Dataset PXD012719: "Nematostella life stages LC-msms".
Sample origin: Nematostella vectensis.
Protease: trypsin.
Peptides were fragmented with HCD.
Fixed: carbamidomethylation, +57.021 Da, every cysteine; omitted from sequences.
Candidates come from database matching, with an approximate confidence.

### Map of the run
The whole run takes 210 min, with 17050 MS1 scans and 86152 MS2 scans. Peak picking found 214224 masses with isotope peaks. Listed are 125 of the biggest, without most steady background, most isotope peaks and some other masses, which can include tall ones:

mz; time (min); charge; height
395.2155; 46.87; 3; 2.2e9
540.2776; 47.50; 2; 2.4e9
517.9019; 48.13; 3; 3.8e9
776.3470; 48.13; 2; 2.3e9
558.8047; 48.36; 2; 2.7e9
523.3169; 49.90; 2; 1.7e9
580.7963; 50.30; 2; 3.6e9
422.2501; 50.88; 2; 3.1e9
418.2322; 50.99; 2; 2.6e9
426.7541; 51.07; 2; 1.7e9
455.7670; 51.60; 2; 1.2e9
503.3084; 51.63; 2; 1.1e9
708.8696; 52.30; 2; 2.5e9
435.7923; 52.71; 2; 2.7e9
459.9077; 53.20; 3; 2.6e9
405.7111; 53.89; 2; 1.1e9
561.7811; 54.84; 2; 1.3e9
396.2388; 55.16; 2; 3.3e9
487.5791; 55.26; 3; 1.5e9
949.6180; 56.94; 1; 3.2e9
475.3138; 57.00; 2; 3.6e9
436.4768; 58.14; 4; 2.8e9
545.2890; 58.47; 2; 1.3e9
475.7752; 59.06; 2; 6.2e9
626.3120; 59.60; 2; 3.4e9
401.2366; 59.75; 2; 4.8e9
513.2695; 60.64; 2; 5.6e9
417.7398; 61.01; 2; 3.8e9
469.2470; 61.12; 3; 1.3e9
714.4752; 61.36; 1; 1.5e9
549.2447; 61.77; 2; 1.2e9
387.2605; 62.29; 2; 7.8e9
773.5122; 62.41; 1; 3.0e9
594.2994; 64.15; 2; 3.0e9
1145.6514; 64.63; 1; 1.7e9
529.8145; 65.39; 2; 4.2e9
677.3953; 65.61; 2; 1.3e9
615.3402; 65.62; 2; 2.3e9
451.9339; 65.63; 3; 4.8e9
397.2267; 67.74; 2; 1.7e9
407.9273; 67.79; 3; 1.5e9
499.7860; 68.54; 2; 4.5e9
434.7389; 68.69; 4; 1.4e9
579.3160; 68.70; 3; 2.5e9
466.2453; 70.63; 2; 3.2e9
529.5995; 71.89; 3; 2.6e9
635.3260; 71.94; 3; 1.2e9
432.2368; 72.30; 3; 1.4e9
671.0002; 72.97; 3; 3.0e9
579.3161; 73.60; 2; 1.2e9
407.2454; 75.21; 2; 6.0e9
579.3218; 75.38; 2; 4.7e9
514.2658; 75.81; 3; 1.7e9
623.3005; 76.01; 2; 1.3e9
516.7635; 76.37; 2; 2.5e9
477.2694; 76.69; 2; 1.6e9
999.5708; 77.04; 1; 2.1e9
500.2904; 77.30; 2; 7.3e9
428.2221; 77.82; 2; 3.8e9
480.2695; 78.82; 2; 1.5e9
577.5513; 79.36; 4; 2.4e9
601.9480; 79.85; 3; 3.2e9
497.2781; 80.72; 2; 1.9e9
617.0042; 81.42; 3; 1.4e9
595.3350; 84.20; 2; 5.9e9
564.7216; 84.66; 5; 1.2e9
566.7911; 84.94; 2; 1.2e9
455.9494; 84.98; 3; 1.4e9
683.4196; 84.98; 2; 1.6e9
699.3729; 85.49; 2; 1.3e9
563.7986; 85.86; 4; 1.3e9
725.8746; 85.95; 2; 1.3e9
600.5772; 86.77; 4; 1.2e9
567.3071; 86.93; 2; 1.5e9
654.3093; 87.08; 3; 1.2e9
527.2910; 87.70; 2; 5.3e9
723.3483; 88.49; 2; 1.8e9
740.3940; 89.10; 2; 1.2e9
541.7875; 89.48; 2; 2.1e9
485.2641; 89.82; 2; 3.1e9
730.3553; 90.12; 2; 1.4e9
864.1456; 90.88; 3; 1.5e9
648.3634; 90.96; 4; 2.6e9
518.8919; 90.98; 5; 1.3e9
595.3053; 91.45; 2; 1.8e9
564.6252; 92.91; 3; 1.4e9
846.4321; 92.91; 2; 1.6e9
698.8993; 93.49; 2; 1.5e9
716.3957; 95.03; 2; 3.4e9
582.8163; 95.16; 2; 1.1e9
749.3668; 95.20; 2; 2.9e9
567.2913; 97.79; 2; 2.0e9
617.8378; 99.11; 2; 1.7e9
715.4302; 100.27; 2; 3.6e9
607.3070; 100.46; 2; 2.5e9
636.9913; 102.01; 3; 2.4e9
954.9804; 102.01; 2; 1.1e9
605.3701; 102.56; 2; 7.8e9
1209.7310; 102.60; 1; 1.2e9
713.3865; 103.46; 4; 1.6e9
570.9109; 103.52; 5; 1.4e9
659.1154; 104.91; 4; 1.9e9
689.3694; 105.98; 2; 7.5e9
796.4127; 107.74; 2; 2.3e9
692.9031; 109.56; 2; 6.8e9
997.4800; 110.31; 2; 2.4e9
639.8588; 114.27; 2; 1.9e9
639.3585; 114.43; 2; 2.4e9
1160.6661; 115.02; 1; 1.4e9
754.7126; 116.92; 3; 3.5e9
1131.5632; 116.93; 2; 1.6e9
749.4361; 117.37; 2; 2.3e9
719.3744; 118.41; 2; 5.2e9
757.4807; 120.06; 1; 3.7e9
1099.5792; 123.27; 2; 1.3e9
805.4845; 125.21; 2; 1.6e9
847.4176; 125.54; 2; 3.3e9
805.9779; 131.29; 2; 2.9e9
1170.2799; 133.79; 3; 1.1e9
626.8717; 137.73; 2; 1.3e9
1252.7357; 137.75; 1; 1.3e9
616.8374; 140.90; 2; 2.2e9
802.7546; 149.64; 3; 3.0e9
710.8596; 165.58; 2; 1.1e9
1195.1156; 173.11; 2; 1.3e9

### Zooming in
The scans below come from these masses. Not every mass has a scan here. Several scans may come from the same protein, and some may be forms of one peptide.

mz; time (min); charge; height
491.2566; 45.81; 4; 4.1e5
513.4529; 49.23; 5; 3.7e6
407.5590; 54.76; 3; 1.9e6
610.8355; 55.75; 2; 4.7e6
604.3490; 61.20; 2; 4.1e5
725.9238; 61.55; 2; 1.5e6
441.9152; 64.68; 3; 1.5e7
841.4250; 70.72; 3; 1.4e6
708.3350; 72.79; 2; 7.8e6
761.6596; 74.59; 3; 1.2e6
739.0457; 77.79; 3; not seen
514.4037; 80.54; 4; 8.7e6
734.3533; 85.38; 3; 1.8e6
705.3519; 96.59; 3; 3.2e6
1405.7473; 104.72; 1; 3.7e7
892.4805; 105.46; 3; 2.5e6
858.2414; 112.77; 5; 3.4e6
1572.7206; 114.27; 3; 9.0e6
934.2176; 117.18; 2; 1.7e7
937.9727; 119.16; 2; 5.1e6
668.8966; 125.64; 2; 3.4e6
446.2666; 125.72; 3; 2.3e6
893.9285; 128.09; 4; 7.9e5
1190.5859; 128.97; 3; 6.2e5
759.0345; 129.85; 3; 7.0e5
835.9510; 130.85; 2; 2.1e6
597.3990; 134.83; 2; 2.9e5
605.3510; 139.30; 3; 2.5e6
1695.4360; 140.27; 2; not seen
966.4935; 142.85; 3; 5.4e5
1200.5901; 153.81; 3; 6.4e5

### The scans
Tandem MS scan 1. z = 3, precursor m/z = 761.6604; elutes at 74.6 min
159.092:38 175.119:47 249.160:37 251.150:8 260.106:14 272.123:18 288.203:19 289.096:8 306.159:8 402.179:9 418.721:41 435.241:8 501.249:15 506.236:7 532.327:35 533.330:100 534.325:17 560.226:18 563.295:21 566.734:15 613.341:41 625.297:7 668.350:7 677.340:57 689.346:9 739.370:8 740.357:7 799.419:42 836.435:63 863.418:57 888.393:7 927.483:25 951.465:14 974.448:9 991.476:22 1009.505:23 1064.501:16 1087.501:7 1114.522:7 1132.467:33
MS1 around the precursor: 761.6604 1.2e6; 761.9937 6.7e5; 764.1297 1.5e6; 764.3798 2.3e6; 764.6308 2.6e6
Peak identities:
175.119	y1 +R
288.203	y2 +I
435.241	y3 +M[+15.9949]
563.295	y4 +Q
677.340	y5 +N
863.418	y6 +W
991.476	y7 +Q
260.106	b2 +VC
560.226	b4 +YH
1132.467	b9
566.734	b9++
613.341	y5-CH4SO
799.419	y6-CH4SO
927.483	y7-CH4SO
974.448	y7-NH3
1087.501	y8-CH4SO
159.092	imm(W)
Rank 1: VCYHWNSNACQWNQM[+15.9949]IR, 99%

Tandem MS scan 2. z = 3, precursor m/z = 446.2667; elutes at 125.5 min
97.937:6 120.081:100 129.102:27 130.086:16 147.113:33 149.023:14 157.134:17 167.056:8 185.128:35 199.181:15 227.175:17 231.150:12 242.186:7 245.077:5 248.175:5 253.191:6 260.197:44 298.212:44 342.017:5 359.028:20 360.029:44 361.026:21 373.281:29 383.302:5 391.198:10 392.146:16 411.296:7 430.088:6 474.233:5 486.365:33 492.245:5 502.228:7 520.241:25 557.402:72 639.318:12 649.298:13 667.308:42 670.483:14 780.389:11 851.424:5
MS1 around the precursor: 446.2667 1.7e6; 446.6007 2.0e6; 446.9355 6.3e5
Peak identities:
147.113	y1 +K
260.197	y2 +L
373.281	y3 +L
486.365	y4 +L
557.402	y5 +A
670.483	y6 +L
391.198	b3 +KFD
520.241	b4 +E
667.308	b5 +F
780.389	b6 +L
851.424	b7 +A
129.102	y1-H2O
130.086	y1-NH3
242.186	y2-H2O
502.228	b4-H2O
649.298	b5-H2O
248.175	a2
492.245	a4
639.318	a5
157.134	int. LA-CO
185.128	int. LA
199.181	int. LL-CO
227.175	int. LL
245.077	int. DE
298.212	int. LAL
392.146	int. FDE
411.296	int. LALL
120.081	imm(F)
Rank 1: KFDEFLALLLK, 99%

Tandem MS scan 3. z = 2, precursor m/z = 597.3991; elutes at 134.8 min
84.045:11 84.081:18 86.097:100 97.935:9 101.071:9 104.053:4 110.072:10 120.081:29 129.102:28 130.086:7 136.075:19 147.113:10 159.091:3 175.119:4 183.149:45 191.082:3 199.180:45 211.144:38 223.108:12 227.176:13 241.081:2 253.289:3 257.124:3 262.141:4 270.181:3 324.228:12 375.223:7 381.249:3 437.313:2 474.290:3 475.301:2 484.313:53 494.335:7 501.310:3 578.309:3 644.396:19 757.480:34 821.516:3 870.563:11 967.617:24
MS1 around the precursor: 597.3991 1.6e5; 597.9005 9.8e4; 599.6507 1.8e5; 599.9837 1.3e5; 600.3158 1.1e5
Peak identities:
147.113	y1 +K
262.141	y2 +D
375.223	y3 +L
474.290	y4 +V
644.396	y6 +GI
757.480	y7 +L
870.563	y8 +L
967.617	y9 +P
484.313	y9++
227.176	b2 +IL
324.228	b3 +P
437.313	b4 +L
129.102	y1-H2O
130.086	y1-NH3
475.301	y9-H2O++
199.180	a2
183.149	int. LP-CO
211.144	int. LP
270.181	int. GIV
381.249	int. PLLG
494.335	int. PLLGI
84.081	imm(K-NH3)
86.097	imm(L/I)
Rank 1: ILPLLGIVLDK, 99%

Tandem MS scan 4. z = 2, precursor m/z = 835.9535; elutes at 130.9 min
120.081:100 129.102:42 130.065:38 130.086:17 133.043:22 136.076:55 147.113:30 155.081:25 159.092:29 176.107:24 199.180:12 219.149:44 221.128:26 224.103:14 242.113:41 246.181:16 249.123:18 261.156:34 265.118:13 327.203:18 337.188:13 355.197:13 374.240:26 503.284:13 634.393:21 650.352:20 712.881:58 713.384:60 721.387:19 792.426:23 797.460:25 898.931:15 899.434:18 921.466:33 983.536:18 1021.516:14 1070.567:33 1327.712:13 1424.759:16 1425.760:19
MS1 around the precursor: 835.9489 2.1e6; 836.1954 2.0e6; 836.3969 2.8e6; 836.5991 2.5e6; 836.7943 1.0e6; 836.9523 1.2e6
Peak identities:
147.113	y1 +K
246.181	y2 +V
634.393	y6
797.460	y7 +Y
983.536	y8 +W
1070.567	y9 +S
1327.712	y12 +GSL
1424.759	y13 +P
712.881	y13++
129.102	y1-H2O
130.086	y1-NH3
219.149	a2
155.081	int. PG
224.103	int. PGS-H2O
242.113	int. PGS
355.197	int. PGSL
120.081	imm(F)
136.076	imm(Y)
159.092	imm(W)
713.384	y13++ M+1
1425.760	y13 M+1
Rank 1: FVPGSLSWYGAFLVK, 99%

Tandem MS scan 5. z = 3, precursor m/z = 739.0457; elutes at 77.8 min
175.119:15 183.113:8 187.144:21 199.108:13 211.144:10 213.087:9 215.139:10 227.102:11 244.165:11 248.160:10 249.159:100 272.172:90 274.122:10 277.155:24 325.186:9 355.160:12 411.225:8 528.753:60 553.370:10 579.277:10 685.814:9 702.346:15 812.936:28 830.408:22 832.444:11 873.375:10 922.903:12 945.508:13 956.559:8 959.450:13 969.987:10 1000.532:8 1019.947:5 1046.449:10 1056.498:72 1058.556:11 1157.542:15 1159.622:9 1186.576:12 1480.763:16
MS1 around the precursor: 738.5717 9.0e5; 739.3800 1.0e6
Peak identities:
248.160	y2 +TK
411.225	y3 +Y
702.346	y5 +YQ
830.408	y6 +Q
959.450	y7 +E
1056.498	y8 +P
528.753	y8++
1157.542	y9 +T
579.277	y9++
1480.763	y12 +PLL
969.987	y16++
277.155	b2 +YL
945.508	b8
1159.622	b10 +LT
249.159	a2
187.144	int. LT-CO
199.108	int. TP
211.144	int. PL
215.139	int. LT
227.102	int. PE
355.160	int. PEQ
Rank 1: YLDSQKPLLTPEQYQYTK, 99%

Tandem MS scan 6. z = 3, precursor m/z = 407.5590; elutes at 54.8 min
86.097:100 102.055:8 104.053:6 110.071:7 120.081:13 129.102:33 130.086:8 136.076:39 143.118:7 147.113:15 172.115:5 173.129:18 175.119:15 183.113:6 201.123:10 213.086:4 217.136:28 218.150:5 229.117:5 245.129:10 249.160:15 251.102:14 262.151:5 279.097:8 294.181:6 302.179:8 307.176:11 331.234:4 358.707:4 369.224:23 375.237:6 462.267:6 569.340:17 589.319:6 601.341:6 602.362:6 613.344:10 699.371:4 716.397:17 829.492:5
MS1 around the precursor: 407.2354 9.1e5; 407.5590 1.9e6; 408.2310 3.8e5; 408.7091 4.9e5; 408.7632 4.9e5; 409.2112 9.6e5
Peak identities:
175.119	y1 +R
602.362	y5
716.397	y6 +N
358.707	y6++
829.492	y7 +I
229.117	b2 +ID
699.371	y6-NH3
201.123	a2
86.097	imm(L/I)
102.055	imm(E)
136.076	imm(Y)
Rank 1: IDYINGEIKR, 99%

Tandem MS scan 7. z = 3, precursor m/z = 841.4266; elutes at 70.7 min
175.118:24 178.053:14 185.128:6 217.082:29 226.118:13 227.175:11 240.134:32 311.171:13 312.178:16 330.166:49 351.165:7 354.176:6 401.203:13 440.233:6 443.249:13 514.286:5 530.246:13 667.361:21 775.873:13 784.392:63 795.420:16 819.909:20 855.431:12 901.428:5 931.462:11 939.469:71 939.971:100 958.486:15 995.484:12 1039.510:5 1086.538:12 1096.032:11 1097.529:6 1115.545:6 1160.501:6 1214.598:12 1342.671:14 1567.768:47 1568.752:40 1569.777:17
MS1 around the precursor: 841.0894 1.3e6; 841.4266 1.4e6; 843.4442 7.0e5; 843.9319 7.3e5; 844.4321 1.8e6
Peak identities:
175.118	y1 +R
312.178	y2 +H
440.233	y3 +Q
667.361	y6 +GGL
795.420	y7 +Q
958.486	y8 +Y
1086.538	y9 +Q
1214.598	y10 +Q
1342.671	y11 +Q
1567.768	y13 +PQ
784.392	y13++
819.909	y14++ +A
855.431	y15++ +A
939.469	y17++ +PA
1039.510	y19++ +AE
217.082	b2 +TD
330.166	b3 +I
443.249	b4 +L
514.286	b5 +A
775.873	y13-NH3++
995.484	y18-NH3++
185.128	int. LA
226.118	int. PQ
227.175	int. IL
240.134	int. PAA
311.171	int. PAAA
354.176	int. PQQ
939.971	y17++ M+1
Rank 1: TDILAEPAAAPQQQQYQGGLQHR as its M+2 isotope, 99%

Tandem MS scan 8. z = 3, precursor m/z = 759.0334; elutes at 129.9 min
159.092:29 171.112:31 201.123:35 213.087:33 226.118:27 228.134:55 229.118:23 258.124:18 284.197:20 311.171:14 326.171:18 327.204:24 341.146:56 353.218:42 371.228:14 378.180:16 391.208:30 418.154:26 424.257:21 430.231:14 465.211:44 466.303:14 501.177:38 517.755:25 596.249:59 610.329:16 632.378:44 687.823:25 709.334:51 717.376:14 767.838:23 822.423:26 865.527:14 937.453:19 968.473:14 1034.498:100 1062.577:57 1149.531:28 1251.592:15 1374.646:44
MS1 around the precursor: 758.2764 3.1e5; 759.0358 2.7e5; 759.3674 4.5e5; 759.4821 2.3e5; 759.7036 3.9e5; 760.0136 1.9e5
Peak identities:
378.180	y3 +CAK
465.211	y4 +S
596.249	y5 +M
709.334	y6 +L
822.423	y7 +L
937.453	y8 +D
1034.498	y9 +P
517.755	y9++
1149.531	y10 +D
1374.646	y12 +PQ
687.823	y12++
767.838	y13++ +C
171.112	b2 +GI
284.197	b3 +L
371.228	b4 +S
201.123	y2-NH3
353.218	b4-H2O
466.303	b5-H2O
213.087	int. DP
226.118	int. PQ
229.118	int. DL
258.124	int. AW
326.171	int. PDL
341.146	int. PQD
418.154	int. AWC
501.177	int. CPQD
159.092	imm(W)
Rank 1: GILSIAWCPQDPDLLMSCAK, 99%

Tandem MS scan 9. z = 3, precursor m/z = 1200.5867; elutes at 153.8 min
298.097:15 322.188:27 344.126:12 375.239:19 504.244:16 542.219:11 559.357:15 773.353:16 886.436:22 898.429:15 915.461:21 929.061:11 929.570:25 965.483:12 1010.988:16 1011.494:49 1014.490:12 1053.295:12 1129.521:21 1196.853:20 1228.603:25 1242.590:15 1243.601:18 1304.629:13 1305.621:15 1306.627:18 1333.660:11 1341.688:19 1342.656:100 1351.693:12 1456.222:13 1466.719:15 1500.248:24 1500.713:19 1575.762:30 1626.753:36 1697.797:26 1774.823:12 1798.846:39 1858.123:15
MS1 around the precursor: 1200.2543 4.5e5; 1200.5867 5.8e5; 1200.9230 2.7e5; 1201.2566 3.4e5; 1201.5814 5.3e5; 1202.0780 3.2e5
Peak identities:
322.188	y2 +FR
965.483	y8
1774.823	y17
1228.603	y24++
1342.656	y26++ +PM
1456.222	y28++ +NL
915.461	b9
1304.629	y12-NH3
1333.660	y26-H2O++
898.429	b9-NH3
1305.621	y12-NH3 M+1
1306.627	y12-NH3 M+2
Rank 1: GAIMDLSNLPMPTIAALDGHAMGGGLELALACDFR as its M+1 isotope, 60%

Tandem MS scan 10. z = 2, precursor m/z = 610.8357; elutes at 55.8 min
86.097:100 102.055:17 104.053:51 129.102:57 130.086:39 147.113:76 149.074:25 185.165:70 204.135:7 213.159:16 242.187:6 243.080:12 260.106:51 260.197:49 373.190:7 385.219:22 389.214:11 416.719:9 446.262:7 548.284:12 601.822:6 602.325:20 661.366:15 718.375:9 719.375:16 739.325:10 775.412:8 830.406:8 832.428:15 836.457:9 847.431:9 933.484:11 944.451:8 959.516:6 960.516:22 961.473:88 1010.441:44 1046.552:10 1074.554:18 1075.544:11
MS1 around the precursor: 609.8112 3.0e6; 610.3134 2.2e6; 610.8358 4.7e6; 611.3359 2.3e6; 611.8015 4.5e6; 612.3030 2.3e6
Peak identities:
147.113	y1 +K
260.197	y2 +I
446.262	y4 +GE
836.457	y7 +YIN
385.219	b3 +RID
548.284	b4 +Y
661.366	b5 +I
775.412	b6 +N
832.428	b7 +G
416.719	b7++
961.473	b8 +E
1074.554	b9 +I
129.102	y1-H2O
130.086	y1-NH3
242.187	y2-H2O
1046.552	y9-H2O
944.451	b8-NH3
933.484	a8
602.325	p-NH3++
86.097	imm(L/I)
102.055	imm(E)
Rank 1: RIDYINGEIK, 99%

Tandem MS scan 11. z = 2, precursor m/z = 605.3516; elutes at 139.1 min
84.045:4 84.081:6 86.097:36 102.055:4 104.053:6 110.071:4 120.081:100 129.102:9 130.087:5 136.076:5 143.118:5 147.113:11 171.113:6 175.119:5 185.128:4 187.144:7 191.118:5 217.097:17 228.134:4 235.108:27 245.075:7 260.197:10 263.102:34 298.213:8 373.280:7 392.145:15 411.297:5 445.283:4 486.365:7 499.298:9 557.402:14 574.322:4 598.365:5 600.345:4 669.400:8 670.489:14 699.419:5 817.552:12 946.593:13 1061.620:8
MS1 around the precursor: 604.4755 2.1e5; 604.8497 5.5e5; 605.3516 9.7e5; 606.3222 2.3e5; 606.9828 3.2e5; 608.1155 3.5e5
Peak identities:
147.113	y1 +K
260.197	y2 +L
373.280	y3 +L
486.365	y4 +L
557.402	y5 +A
670.489	y6 +L
817.552	y7 +F
946.593	y8 +E
1061.620	y9 +D
263.102	b2 +FD
392.145	b3 +E
129.102	y1-H2O
130.087	y1-NH3
235.108	a2
185.128	int. LA
245.075	int. DE
298.213	int. LAL
411.297	int. LALL
445.283	int. FLAL
84.045	imm(E-H2O)
84.081	imm(K-NH3)
86.097	imm(L/I)
102.055	imm(E)
120.081	imm(F)
Rank 1: FDEFLALLLK as its M+1 isotope, 99%

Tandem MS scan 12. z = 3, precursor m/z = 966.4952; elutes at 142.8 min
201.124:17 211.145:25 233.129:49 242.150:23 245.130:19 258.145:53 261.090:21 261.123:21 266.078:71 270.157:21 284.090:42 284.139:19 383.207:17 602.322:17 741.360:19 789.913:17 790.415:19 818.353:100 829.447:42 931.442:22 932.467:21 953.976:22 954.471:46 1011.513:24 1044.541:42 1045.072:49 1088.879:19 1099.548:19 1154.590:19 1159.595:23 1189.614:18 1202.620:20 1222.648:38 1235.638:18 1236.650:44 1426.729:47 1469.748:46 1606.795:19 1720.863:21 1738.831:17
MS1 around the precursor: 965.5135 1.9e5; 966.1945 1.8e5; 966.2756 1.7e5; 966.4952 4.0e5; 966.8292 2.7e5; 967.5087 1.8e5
Peak identities:
818.353	y8
931.442	y9 +L
1044.541	y10 +I
1426.729	y13 +PWV
258.145	b3 +TGV
1469.748	b13
383.207	int. VPW
Rank 1: TGVIFQIMDEHVVPWVILPDGDGTEK as its M+2 isotope, 60%

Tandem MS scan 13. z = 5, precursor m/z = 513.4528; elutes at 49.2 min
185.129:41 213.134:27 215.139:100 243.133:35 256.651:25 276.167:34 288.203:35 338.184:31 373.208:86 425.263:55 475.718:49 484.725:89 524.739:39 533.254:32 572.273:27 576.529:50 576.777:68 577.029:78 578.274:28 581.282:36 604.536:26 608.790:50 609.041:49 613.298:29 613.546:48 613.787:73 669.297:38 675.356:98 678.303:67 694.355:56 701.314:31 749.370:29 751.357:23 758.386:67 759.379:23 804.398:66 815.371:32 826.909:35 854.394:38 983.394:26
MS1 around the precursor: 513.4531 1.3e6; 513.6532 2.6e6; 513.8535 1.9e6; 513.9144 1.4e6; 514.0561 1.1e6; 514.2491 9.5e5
Peak identities:
288.203	y2 +LR
425.263	y3 +H
213.134	y3++
256.651	y4++ +S
675.356	y5 +Y
338.184	y5++
804.398	y6 +E
758.386	y12++
243.133	b2 +LE
524.739	b8++
215.139	a2
Rank 1: LEQEHHHHPRPDFVEYSHLR, 90%

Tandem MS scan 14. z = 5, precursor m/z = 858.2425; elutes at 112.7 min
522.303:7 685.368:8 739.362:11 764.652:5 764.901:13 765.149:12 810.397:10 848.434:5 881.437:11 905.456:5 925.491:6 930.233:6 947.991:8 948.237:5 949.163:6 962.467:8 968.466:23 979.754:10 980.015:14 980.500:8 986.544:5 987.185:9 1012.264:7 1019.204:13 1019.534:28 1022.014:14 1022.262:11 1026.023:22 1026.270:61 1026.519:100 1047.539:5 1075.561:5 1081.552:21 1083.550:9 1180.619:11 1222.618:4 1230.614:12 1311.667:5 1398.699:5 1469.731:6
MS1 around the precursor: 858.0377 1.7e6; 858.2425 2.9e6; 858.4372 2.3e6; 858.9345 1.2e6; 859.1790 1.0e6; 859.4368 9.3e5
Peak identities:
522.303	y4
685.368	y5 +Y
848.434	y6 +Y
962.467	y7 +N
1075.561	y8 +L
1222.618	y9 +F
968.466	y15++
1019.204	y26+++
1083.550	b10
1230.614	b11 +F
1019.534	y26+++ M+1
Rank 1: ALGEQAVREEFPNATILRPGTVFGHEDKFLNYYAYLR as its M+2 isotope, 80%; or ALGEQAVREEFPN[+0.9840]ATILRPGTVFGHEDKFLNYYAYLR as its M+1 isotope, 10%
A deamidated peptide is hard to tell from a heavier isotope of the unmodified one.

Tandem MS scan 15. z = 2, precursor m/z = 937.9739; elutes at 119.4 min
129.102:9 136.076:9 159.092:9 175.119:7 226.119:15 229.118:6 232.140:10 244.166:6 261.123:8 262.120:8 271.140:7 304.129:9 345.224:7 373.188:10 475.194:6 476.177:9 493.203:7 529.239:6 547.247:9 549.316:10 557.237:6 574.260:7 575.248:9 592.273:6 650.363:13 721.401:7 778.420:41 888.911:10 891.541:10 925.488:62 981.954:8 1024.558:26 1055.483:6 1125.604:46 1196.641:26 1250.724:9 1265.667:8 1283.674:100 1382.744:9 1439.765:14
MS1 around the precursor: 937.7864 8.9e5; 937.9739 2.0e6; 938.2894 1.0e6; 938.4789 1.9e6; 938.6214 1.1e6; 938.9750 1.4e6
Peak identities:
175.119	y1 +R
232.140	y2 +G
345.224	y3 +L
549.316	y5 +GF
650.363	y6 +T
721.401	y7 +A
778.420	y8 +G
925.488	y9 +F
1024.558	y10 +V
1125.604	y11 +T
1196.641	y12 +A
1283.674	y13 +S
1382.744	y14 +V
1439.765	y15 +G
493.203	b5
592.273	b6 +V
1265.667	y13-H2O
304.129	b3-H2O
475.194	b5-H2O
476.177	b5-NH3
574.260	b6-H2O
575.248	b6-NH3
262.120	int. FN
271.140	int. NGV
Rank 1: SSFNGVSATVFGATGFLGR, 99%

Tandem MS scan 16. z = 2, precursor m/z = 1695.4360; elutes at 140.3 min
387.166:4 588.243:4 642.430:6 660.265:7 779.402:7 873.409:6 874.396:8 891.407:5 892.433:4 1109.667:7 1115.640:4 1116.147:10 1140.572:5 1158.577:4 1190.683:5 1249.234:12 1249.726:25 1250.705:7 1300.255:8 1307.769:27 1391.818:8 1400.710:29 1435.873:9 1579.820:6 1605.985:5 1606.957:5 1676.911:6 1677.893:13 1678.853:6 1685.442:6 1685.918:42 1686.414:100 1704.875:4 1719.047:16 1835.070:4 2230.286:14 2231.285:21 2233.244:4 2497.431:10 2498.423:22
Peak identities:
642.430	y6
1109.667	y11
1307.769	y13 +PT
1435.873	y14 +K
1605.985	y16 +GI
1719.047	y17 +L
2230.286	y22
1115.640	y22++
2497.431	y25 +PGL
1249.234	y25++
1391.818	y28++ +ALT
891.407	b8
1158.577	b11 +PGL
387.166	b3-NH3
588.243	b5-H2O
660.265	b6-NH3
873.409	b8-H2O
874.396	b8-NH3
1140.572	b11-H2O
1400.710	b28-NH3++
1685.442	p-H2O++
1685.918	p-NH3++
1116.147	y22++ M+1
1249.726	y25++ M+1
1686.414	p-NH3++ M+1
2231.285	y22 M+1
2498.423	y25 M+1
Rank 1: QFQSDALTPGLPGLEDLGIKPTPLGAEAIAVLR as its M+2 isotope, 90%

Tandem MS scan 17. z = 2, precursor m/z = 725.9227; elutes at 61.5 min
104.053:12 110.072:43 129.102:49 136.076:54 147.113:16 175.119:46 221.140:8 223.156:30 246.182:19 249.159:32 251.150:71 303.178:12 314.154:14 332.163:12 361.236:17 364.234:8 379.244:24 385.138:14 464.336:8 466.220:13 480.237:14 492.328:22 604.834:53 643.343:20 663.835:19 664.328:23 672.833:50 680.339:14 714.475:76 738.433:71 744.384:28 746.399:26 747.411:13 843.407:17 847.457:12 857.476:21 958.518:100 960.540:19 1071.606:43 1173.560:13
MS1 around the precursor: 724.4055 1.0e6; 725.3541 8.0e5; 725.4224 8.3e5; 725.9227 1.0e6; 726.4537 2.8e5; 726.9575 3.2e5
Peak identities:
175.119	y1 +R
643.343	y5
744.384	y6 +T
857.476	y7 +L
958.518	y8 +T
1071.606	y9 +I
604.834	y10++ +H
379.244	b3 +KLH
492.328	b4 +I
361.236	b3-H2O
464.336	a4
364.234	int. LHI
110.072	imm(H)
Rank 1: KLHITLTPEIER as its M+1 isotope, 99%

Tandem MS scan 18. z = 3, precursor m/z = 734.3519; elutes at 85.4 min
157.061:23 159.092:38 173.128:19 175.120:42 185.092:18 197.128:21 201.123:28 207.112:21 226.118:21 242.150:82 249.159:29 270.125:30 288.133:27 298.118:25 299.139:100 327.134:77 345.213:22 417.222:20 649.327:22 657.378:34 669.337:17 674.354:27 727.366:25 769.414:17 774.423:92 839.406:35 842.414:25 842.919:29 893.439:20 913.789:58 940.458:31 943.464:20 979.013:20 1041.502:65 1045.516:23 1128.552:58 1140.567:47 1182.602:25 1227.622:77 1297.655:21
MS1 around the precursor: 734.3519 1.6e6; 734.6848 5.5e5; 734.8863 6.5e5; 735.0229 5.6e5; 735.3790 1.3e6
Peak identities:
657.378	y5
1297.655	y10
649.327	y10++
727.366	y12++ +GV
842.414	y14++ +TE
943.464	y16++ +TT
298.118	b2-H2O
288.133	a2
159.092	imm(W)
842.919	y14++ M+1
Rank 1: EWTTTEGVFQNHNPQWVK, 90%

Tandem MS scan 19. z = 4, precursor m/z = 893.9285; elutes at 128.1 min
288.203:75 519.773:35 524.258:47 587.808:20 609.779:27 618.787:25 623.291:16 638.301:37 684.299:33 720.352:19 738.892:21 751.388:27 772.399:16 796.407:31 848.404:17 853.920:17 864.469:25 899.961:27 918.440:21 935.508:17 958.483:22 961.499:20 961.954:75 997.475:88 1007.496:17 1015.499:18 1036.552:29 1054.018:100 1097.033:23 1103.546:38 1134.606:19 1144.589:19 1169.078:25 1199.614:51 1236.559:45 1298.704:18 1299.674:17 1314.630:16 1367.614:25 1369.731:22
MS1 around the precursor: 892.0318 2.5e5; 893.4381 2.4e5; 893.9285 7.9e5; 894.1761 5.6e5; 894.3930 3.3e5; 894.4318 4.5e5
Peak identities:
288.203	y2 +LR
848.404	y6
961.499	y7 +L
738.892	y11++
796.407	y12++ +D
853.920	y13++ +D
918.440	y14++ +E
961.954	y15++ +S
997.475	y16++ +A
1054.018	y17++ +I
1103.546	y18++ +V
1169.078	y19++ +M
623.291	b5
720.352	b6 +P
1236.559	b11
618.787	b11++
1367.614	b12 +M
684.299	b12++
609.779	b11-H2O++
Rank 1: AVEWHPDTATQMVIASEDDRYPVLQMWDLR, 90%

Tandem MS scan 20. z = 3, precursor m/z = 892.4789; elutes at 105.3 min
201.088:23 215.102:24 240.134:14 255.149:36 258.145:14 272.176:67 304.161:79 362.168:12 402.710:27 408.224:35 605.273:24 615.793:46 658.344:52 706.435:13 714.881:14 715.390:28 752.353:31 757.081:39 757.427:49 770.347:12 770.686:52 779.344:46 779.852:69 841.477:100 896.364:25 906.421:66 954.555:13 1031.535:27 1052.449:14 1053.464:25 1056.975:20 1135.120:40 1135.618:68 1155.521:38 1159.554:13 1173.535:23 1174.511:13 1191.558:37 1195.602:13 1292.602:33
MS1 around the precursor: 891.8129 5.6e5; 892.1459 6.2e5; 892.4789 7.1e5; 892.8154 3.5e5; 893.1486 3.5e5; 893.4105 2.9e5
Peak identities: none made
Rank 1: no reliable match

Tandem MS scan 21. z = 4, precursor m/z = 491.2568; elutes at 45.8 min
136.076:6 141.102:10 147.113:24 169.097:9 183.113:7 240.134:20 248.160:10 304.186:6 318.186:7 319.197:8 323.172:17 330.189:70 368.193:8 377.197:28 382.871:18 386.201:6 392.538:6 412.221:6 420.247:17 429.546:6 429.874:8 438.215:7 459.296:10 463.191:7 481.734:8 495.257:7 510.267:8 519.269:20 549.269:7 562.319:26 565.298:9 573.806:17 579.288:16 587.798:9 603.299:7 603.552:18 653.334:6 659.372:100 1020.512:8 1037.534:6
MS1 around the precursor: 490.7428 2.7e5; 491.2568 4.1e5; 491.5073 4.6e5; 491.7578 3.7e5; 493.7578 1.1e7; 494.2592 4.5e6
Peak identities:
147.113	y1 +K
248.160	y2 +T
319.197	y3 +A
420.247	y4 +T
562.319	y6 +AA
659.372	y7 +P
330.189	y7++
318.186	b5++
1037.534	b9
519.269	b9++
587.798	b10++ +H
386.201	y8-NH3++
240.134	b2-NH3
368.193	b3-NH3
1020.512	b9-NH3
510.267	b9-H2O++
579.288	b10-NH3++
141.102	int. PA-CO
169.097	int. PA
412.221	int. PAATA
Rank 1: KQQLHDSLSHEPAATATK, 99%

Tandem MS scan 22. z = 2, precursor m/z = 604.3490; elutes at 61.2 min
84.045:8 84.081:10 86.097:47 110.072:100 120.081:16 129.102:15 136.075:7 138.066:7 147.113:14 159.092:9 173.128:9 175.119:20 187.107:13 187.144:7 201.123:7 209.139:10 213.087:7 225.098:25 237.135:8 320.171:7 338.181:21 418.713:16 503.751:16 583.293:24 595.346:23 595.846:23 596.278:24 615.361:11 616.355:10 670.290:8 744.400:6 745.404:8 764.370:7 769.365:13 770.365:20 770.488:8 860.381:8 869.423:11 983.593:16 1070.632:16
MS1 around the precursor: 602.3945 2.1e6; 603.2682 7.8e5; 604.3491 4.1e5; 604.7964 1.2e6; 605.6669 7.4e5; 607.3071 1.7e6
Peak identities:
175.119	y1 +R
770.488	y7
983.593	y9 +NV
1070.632	y10 +S
225.098	b2 +HS
595.346	p-H2O++
86.097	imm(L/I)
110.072	imm(H)
595.846	p-H2O++ M+1
Rank 1: HSNVVVNLIGR, 90%

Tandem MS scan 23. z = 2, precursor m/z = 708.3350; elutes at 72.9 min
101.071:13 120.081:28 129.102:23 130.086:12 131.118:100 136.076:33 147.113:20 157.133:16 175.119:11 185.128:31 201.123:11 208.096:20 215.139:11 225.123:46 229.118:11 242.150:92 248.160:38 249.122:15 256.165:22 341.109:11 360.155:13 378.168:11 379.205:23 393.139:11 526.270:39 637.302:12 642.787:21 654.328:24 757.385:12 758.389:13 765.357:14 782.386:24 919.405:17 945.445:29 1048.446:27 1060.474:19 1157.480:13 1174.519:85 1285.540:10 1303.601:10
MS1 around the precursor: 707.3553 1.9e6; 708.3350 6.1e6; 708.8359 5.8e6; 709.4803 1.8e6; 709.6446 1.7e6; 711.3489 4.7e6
Peak identities:
147.113	y1 +K
248.160	y2 +T
379.205	y3 +M
526.270	y4 +F
654.328	y5 +Q
782.386	y6 +Q
945.445	y7 +Y
1060.474	y8 +D
1174.519	y9 +N
242.150	b2 +LQ
129.102	y1-H2O
130.086	y1-NH3
637.302	y5-NH3
765.357	y6-NH3
1285.540	y10-NH3
642.787	y10-H2O++
225.123	b2-NH3
393.139	int. NDY
101.071	imm(Q)
120.081	imm(F)
136.076	imm(Y)
Rank 1: LQNDYQQFMTK, 99%

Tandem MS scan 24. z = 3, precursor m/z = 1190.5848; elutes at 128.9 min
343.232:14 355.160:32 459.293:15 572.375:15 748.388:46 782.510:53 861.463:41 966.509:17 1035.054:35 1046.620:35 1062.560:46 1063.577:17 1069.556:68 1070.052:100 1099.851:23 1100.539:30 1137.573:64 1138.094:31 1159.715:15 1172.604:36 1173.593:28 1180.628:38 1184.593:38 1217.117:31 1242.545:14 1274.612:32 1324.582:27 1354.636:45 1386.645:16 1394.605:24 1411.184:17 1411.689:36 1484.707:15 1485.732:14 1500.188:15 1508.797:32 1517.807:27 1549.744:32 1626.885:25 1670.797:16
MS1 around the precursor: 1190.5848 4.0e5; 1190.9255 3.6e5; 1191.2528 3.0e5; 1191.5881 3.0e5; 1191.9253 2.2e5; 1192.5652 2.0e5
Peak identities:
459.293	y4
572.375	y5 +L
782.510	y7 +PI
1046.620	y9 +TY
1159.715	y10 +I
1626.885	y15
1035.054	y19++
1217.117	y22++ +GCF
1274.612	y23++ +D
1354.636	y24++ +C
1411.184	y25++ +I
1484.707	y26++ +F
343.232	b3 +TKI
748.388	b6 +EEF
861.463	b7 +I
1184.593	p-NH3+++
1411.689	y25++ M+1
Rank 1: TKIEEFICDGCFPLTMGGDHTITYPILQAIK as its M+1 isotope, 90%

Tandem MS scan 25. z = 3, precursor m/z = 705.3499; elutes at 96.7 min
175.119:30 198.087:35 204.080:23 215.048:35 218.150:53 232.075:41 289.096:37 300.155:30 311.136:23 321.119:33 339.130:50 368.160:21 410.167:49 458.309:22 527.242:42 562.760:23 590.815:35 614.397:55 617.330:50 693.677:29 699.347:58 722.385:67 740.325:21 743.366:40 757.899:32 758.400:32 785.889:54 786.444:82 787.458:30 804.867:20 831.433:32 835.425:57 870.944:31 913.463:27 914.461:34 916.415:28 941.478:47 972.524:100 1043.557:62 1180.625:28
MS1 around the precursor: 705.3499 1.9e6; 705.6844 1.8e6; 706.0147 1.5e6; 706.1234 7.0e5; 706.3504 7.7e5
Peak identities:
175.119	y1 +R
458.309	y4 +AVL
614.397	y6 +GV
786.444	y8 +GD
972.524	y9 +W
1043.557	y10 +A
1180.625	y11 +H
590.815	y11++
785.889	y14++ +NFE
835.425	y15++ +V
870.944	y16++ +A
914.461	y17++ +S
527.242	b6-NH3
916.415	b9-H2O
562.760	b11-H2O++
699.347	p-H2O+++
Rank 1: QGTSAVNFEHAWGDGVAVLR, 99%

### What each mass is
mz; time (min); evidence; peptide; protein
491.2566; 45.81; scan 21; KQQLHDSLSHEPAATATK; Uncharacterized protein (A7SU74)
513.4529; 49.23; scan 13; LEQEHHHHPRPDFVEYSHLR; Cytochrome c oxidase polypeptide VIa (A7RMA3)
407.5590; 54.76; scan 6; IDYINGEIKR; Prefoldin subunit 6 (A7T0K8)
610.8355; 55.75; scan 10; RIDYINGEIK; Prefoldin subunit 6 (A7T0K8)
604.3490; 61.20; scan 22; HSNVVVNLIGR; NADH dehydrogenase [ubiquinone] 1 alpha subcomplex subunit 9, mitochondrial (A7SNV3)
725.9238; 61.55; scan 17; KLHITLTPEIER as its M+1 isotope; Choline/carnitine acyltransferase domain-containing protein (A7S6T0)
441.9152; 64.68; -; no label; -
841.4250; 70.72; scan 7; TDILAEPAAAPQQQQYQGGLQHR as its M+2 isotope; Protein transport protein Sec31A (A7S107)
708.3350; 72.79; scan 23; LQNDYQQFMTK; Prefoldin subunit 6 (A7T0K8)
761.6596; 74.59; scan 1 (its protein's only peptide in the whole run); VCYHWNSNACQWNQM[+15.9949]IR; UMOD/GP2/OIT3-like D8C domain-containing protein (A7T741) (rests on one peptide)
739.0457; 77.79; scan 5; YLDSQKPLLTPEQYQYTK; Choline/carnitine acyltransferase domain-containing protein (A7S6T0)
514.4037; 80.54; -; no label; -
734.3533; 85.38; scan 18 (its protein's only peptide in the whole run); EWTTTEGVFQNHNPQWVK; Soluble calcium-activated nucleotidase 1 (A7SYE9) (rests on one peptide)
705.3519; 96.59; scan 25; QGTSAVNFEHAWGDGVAVLR; Choline/carnitine acyltransferase domain-containing protein (A7S6T0)
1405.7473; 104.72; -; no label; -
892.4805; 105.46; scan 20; no label; -
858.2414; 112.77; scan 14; ALGEQAVREEFPNATILRPGTVFGHEDKFLNYYAYLR as its M+2 isotope (uncertain); NADH dehydrogenase [ubiquinone] 1 alpha subcomplex subunit 9, mitochondrial (A7SNV3)
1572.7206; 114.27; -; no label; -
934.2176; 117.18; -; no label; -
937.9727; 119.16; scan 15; SSFNGVSATVFGATGFLGR; NADH dehydrogenase [ubiquinone] 1 alpha subcomplex subunit 9, mitochondrial (A7SNV3)
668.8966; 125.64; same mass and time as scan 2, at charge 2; KFDEFLALLLK; Uncharacterized protein (A7SU74)
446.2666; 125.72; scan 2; KFDEFLALLLK; Uncharacterized protein (A7SU74)
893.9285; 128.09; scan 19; AVEWHPDTATQMVIASEDDRYPVLQMWDLR; Protein transport protein Sec31A (A7S107)
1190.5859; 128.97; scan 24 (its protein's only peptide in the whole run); TKIEEFICDGCFPLTMGGDHTITYPILQAIK as its M+1 isotope; Agmatinase (A7SEW0) (rests on one peptide)
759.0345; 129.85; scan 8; GILSIAWCPQDPDLLMSCAK; Protein transport protein Sec31A (A7S107)
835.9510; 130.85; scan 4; FVPGSLSWYGAFLVK; Choline/carnitine acyltransferase domain-containing protein (A7S6T0)
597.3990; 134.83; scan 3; ILPLLGIVLDK; Uncharacterized protein (A7SU74)
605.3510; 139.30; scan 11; FDEFLALLLK as its M+1 isotope; Uncharacterized protein (A7SU74)
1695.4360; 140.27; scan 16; QFQSDALTPGLPGLEDLGIKPTPLGAEAIAVLR as its M+2 isotope; NADH dehydrogenase [ubiquinone] 1 alpha subcomplex subunit 9, mitochondrial (A7SNV3)
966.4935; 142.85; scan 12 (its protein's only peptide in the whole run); TGVIFQIMDEHVVPWVILPDGDGTEK as its M+2 isotope (uncertain); Soluble calcium-activated nucleotidase 1 (A7SYE9), if the peptide is right (rests on one peptide)
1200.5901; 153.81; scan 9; GAIMDLSNLPMPTIAALDGHAMGGGLELALACDFR as its M+1 isotope (uncertain); Uncharacterized protein (A7SS28), if the peptide is right

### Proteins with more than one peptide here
- Scans 2, 3, 11 and 21: 4 peptides of Uncharacterized protein (NEMVEDRAFT_v1g247432, A7SU74). These scans cover residues 137-147, 163-173 and 291-308 of its 440 residues.
- Scans 4, 5, 17 and 25: 4 peptides of Choline/carnitine acyltransferase domain-containing protein (NEMVEDRAFT_v1g167183, A7S6T0). These scans cover residues 76-93, 206-220, 376-395 and 426-437 of its 669 residues.
- Scans 6, 10 and 23: 3 peptides of Prefoldin subunit 6 (NEMVEDRAFT_v1g248362, A7T0K8). These scans cover residues 82-92 and 114-124 of its 129 residues.
- Scans 7, 8 and 19: 3 peptides of Protein transport protein Sec31A (NEMVEDRAFT_v1g100359, A7S107). These scans cover residues 219-248, 263-282 and 810-832 of its 1219 residues.
- Scans 14, 15, 16 and 22: 4 peptides of NADH dehydrogenase [ubiquinone] 1 alpha subcomplex subunit 9, mitochondrial (NEMVEDRAFT_v1g246453, A7SNV3). These scans cover residues 41-59, 114-124, 177-213 and 315-347 of its 372 residues.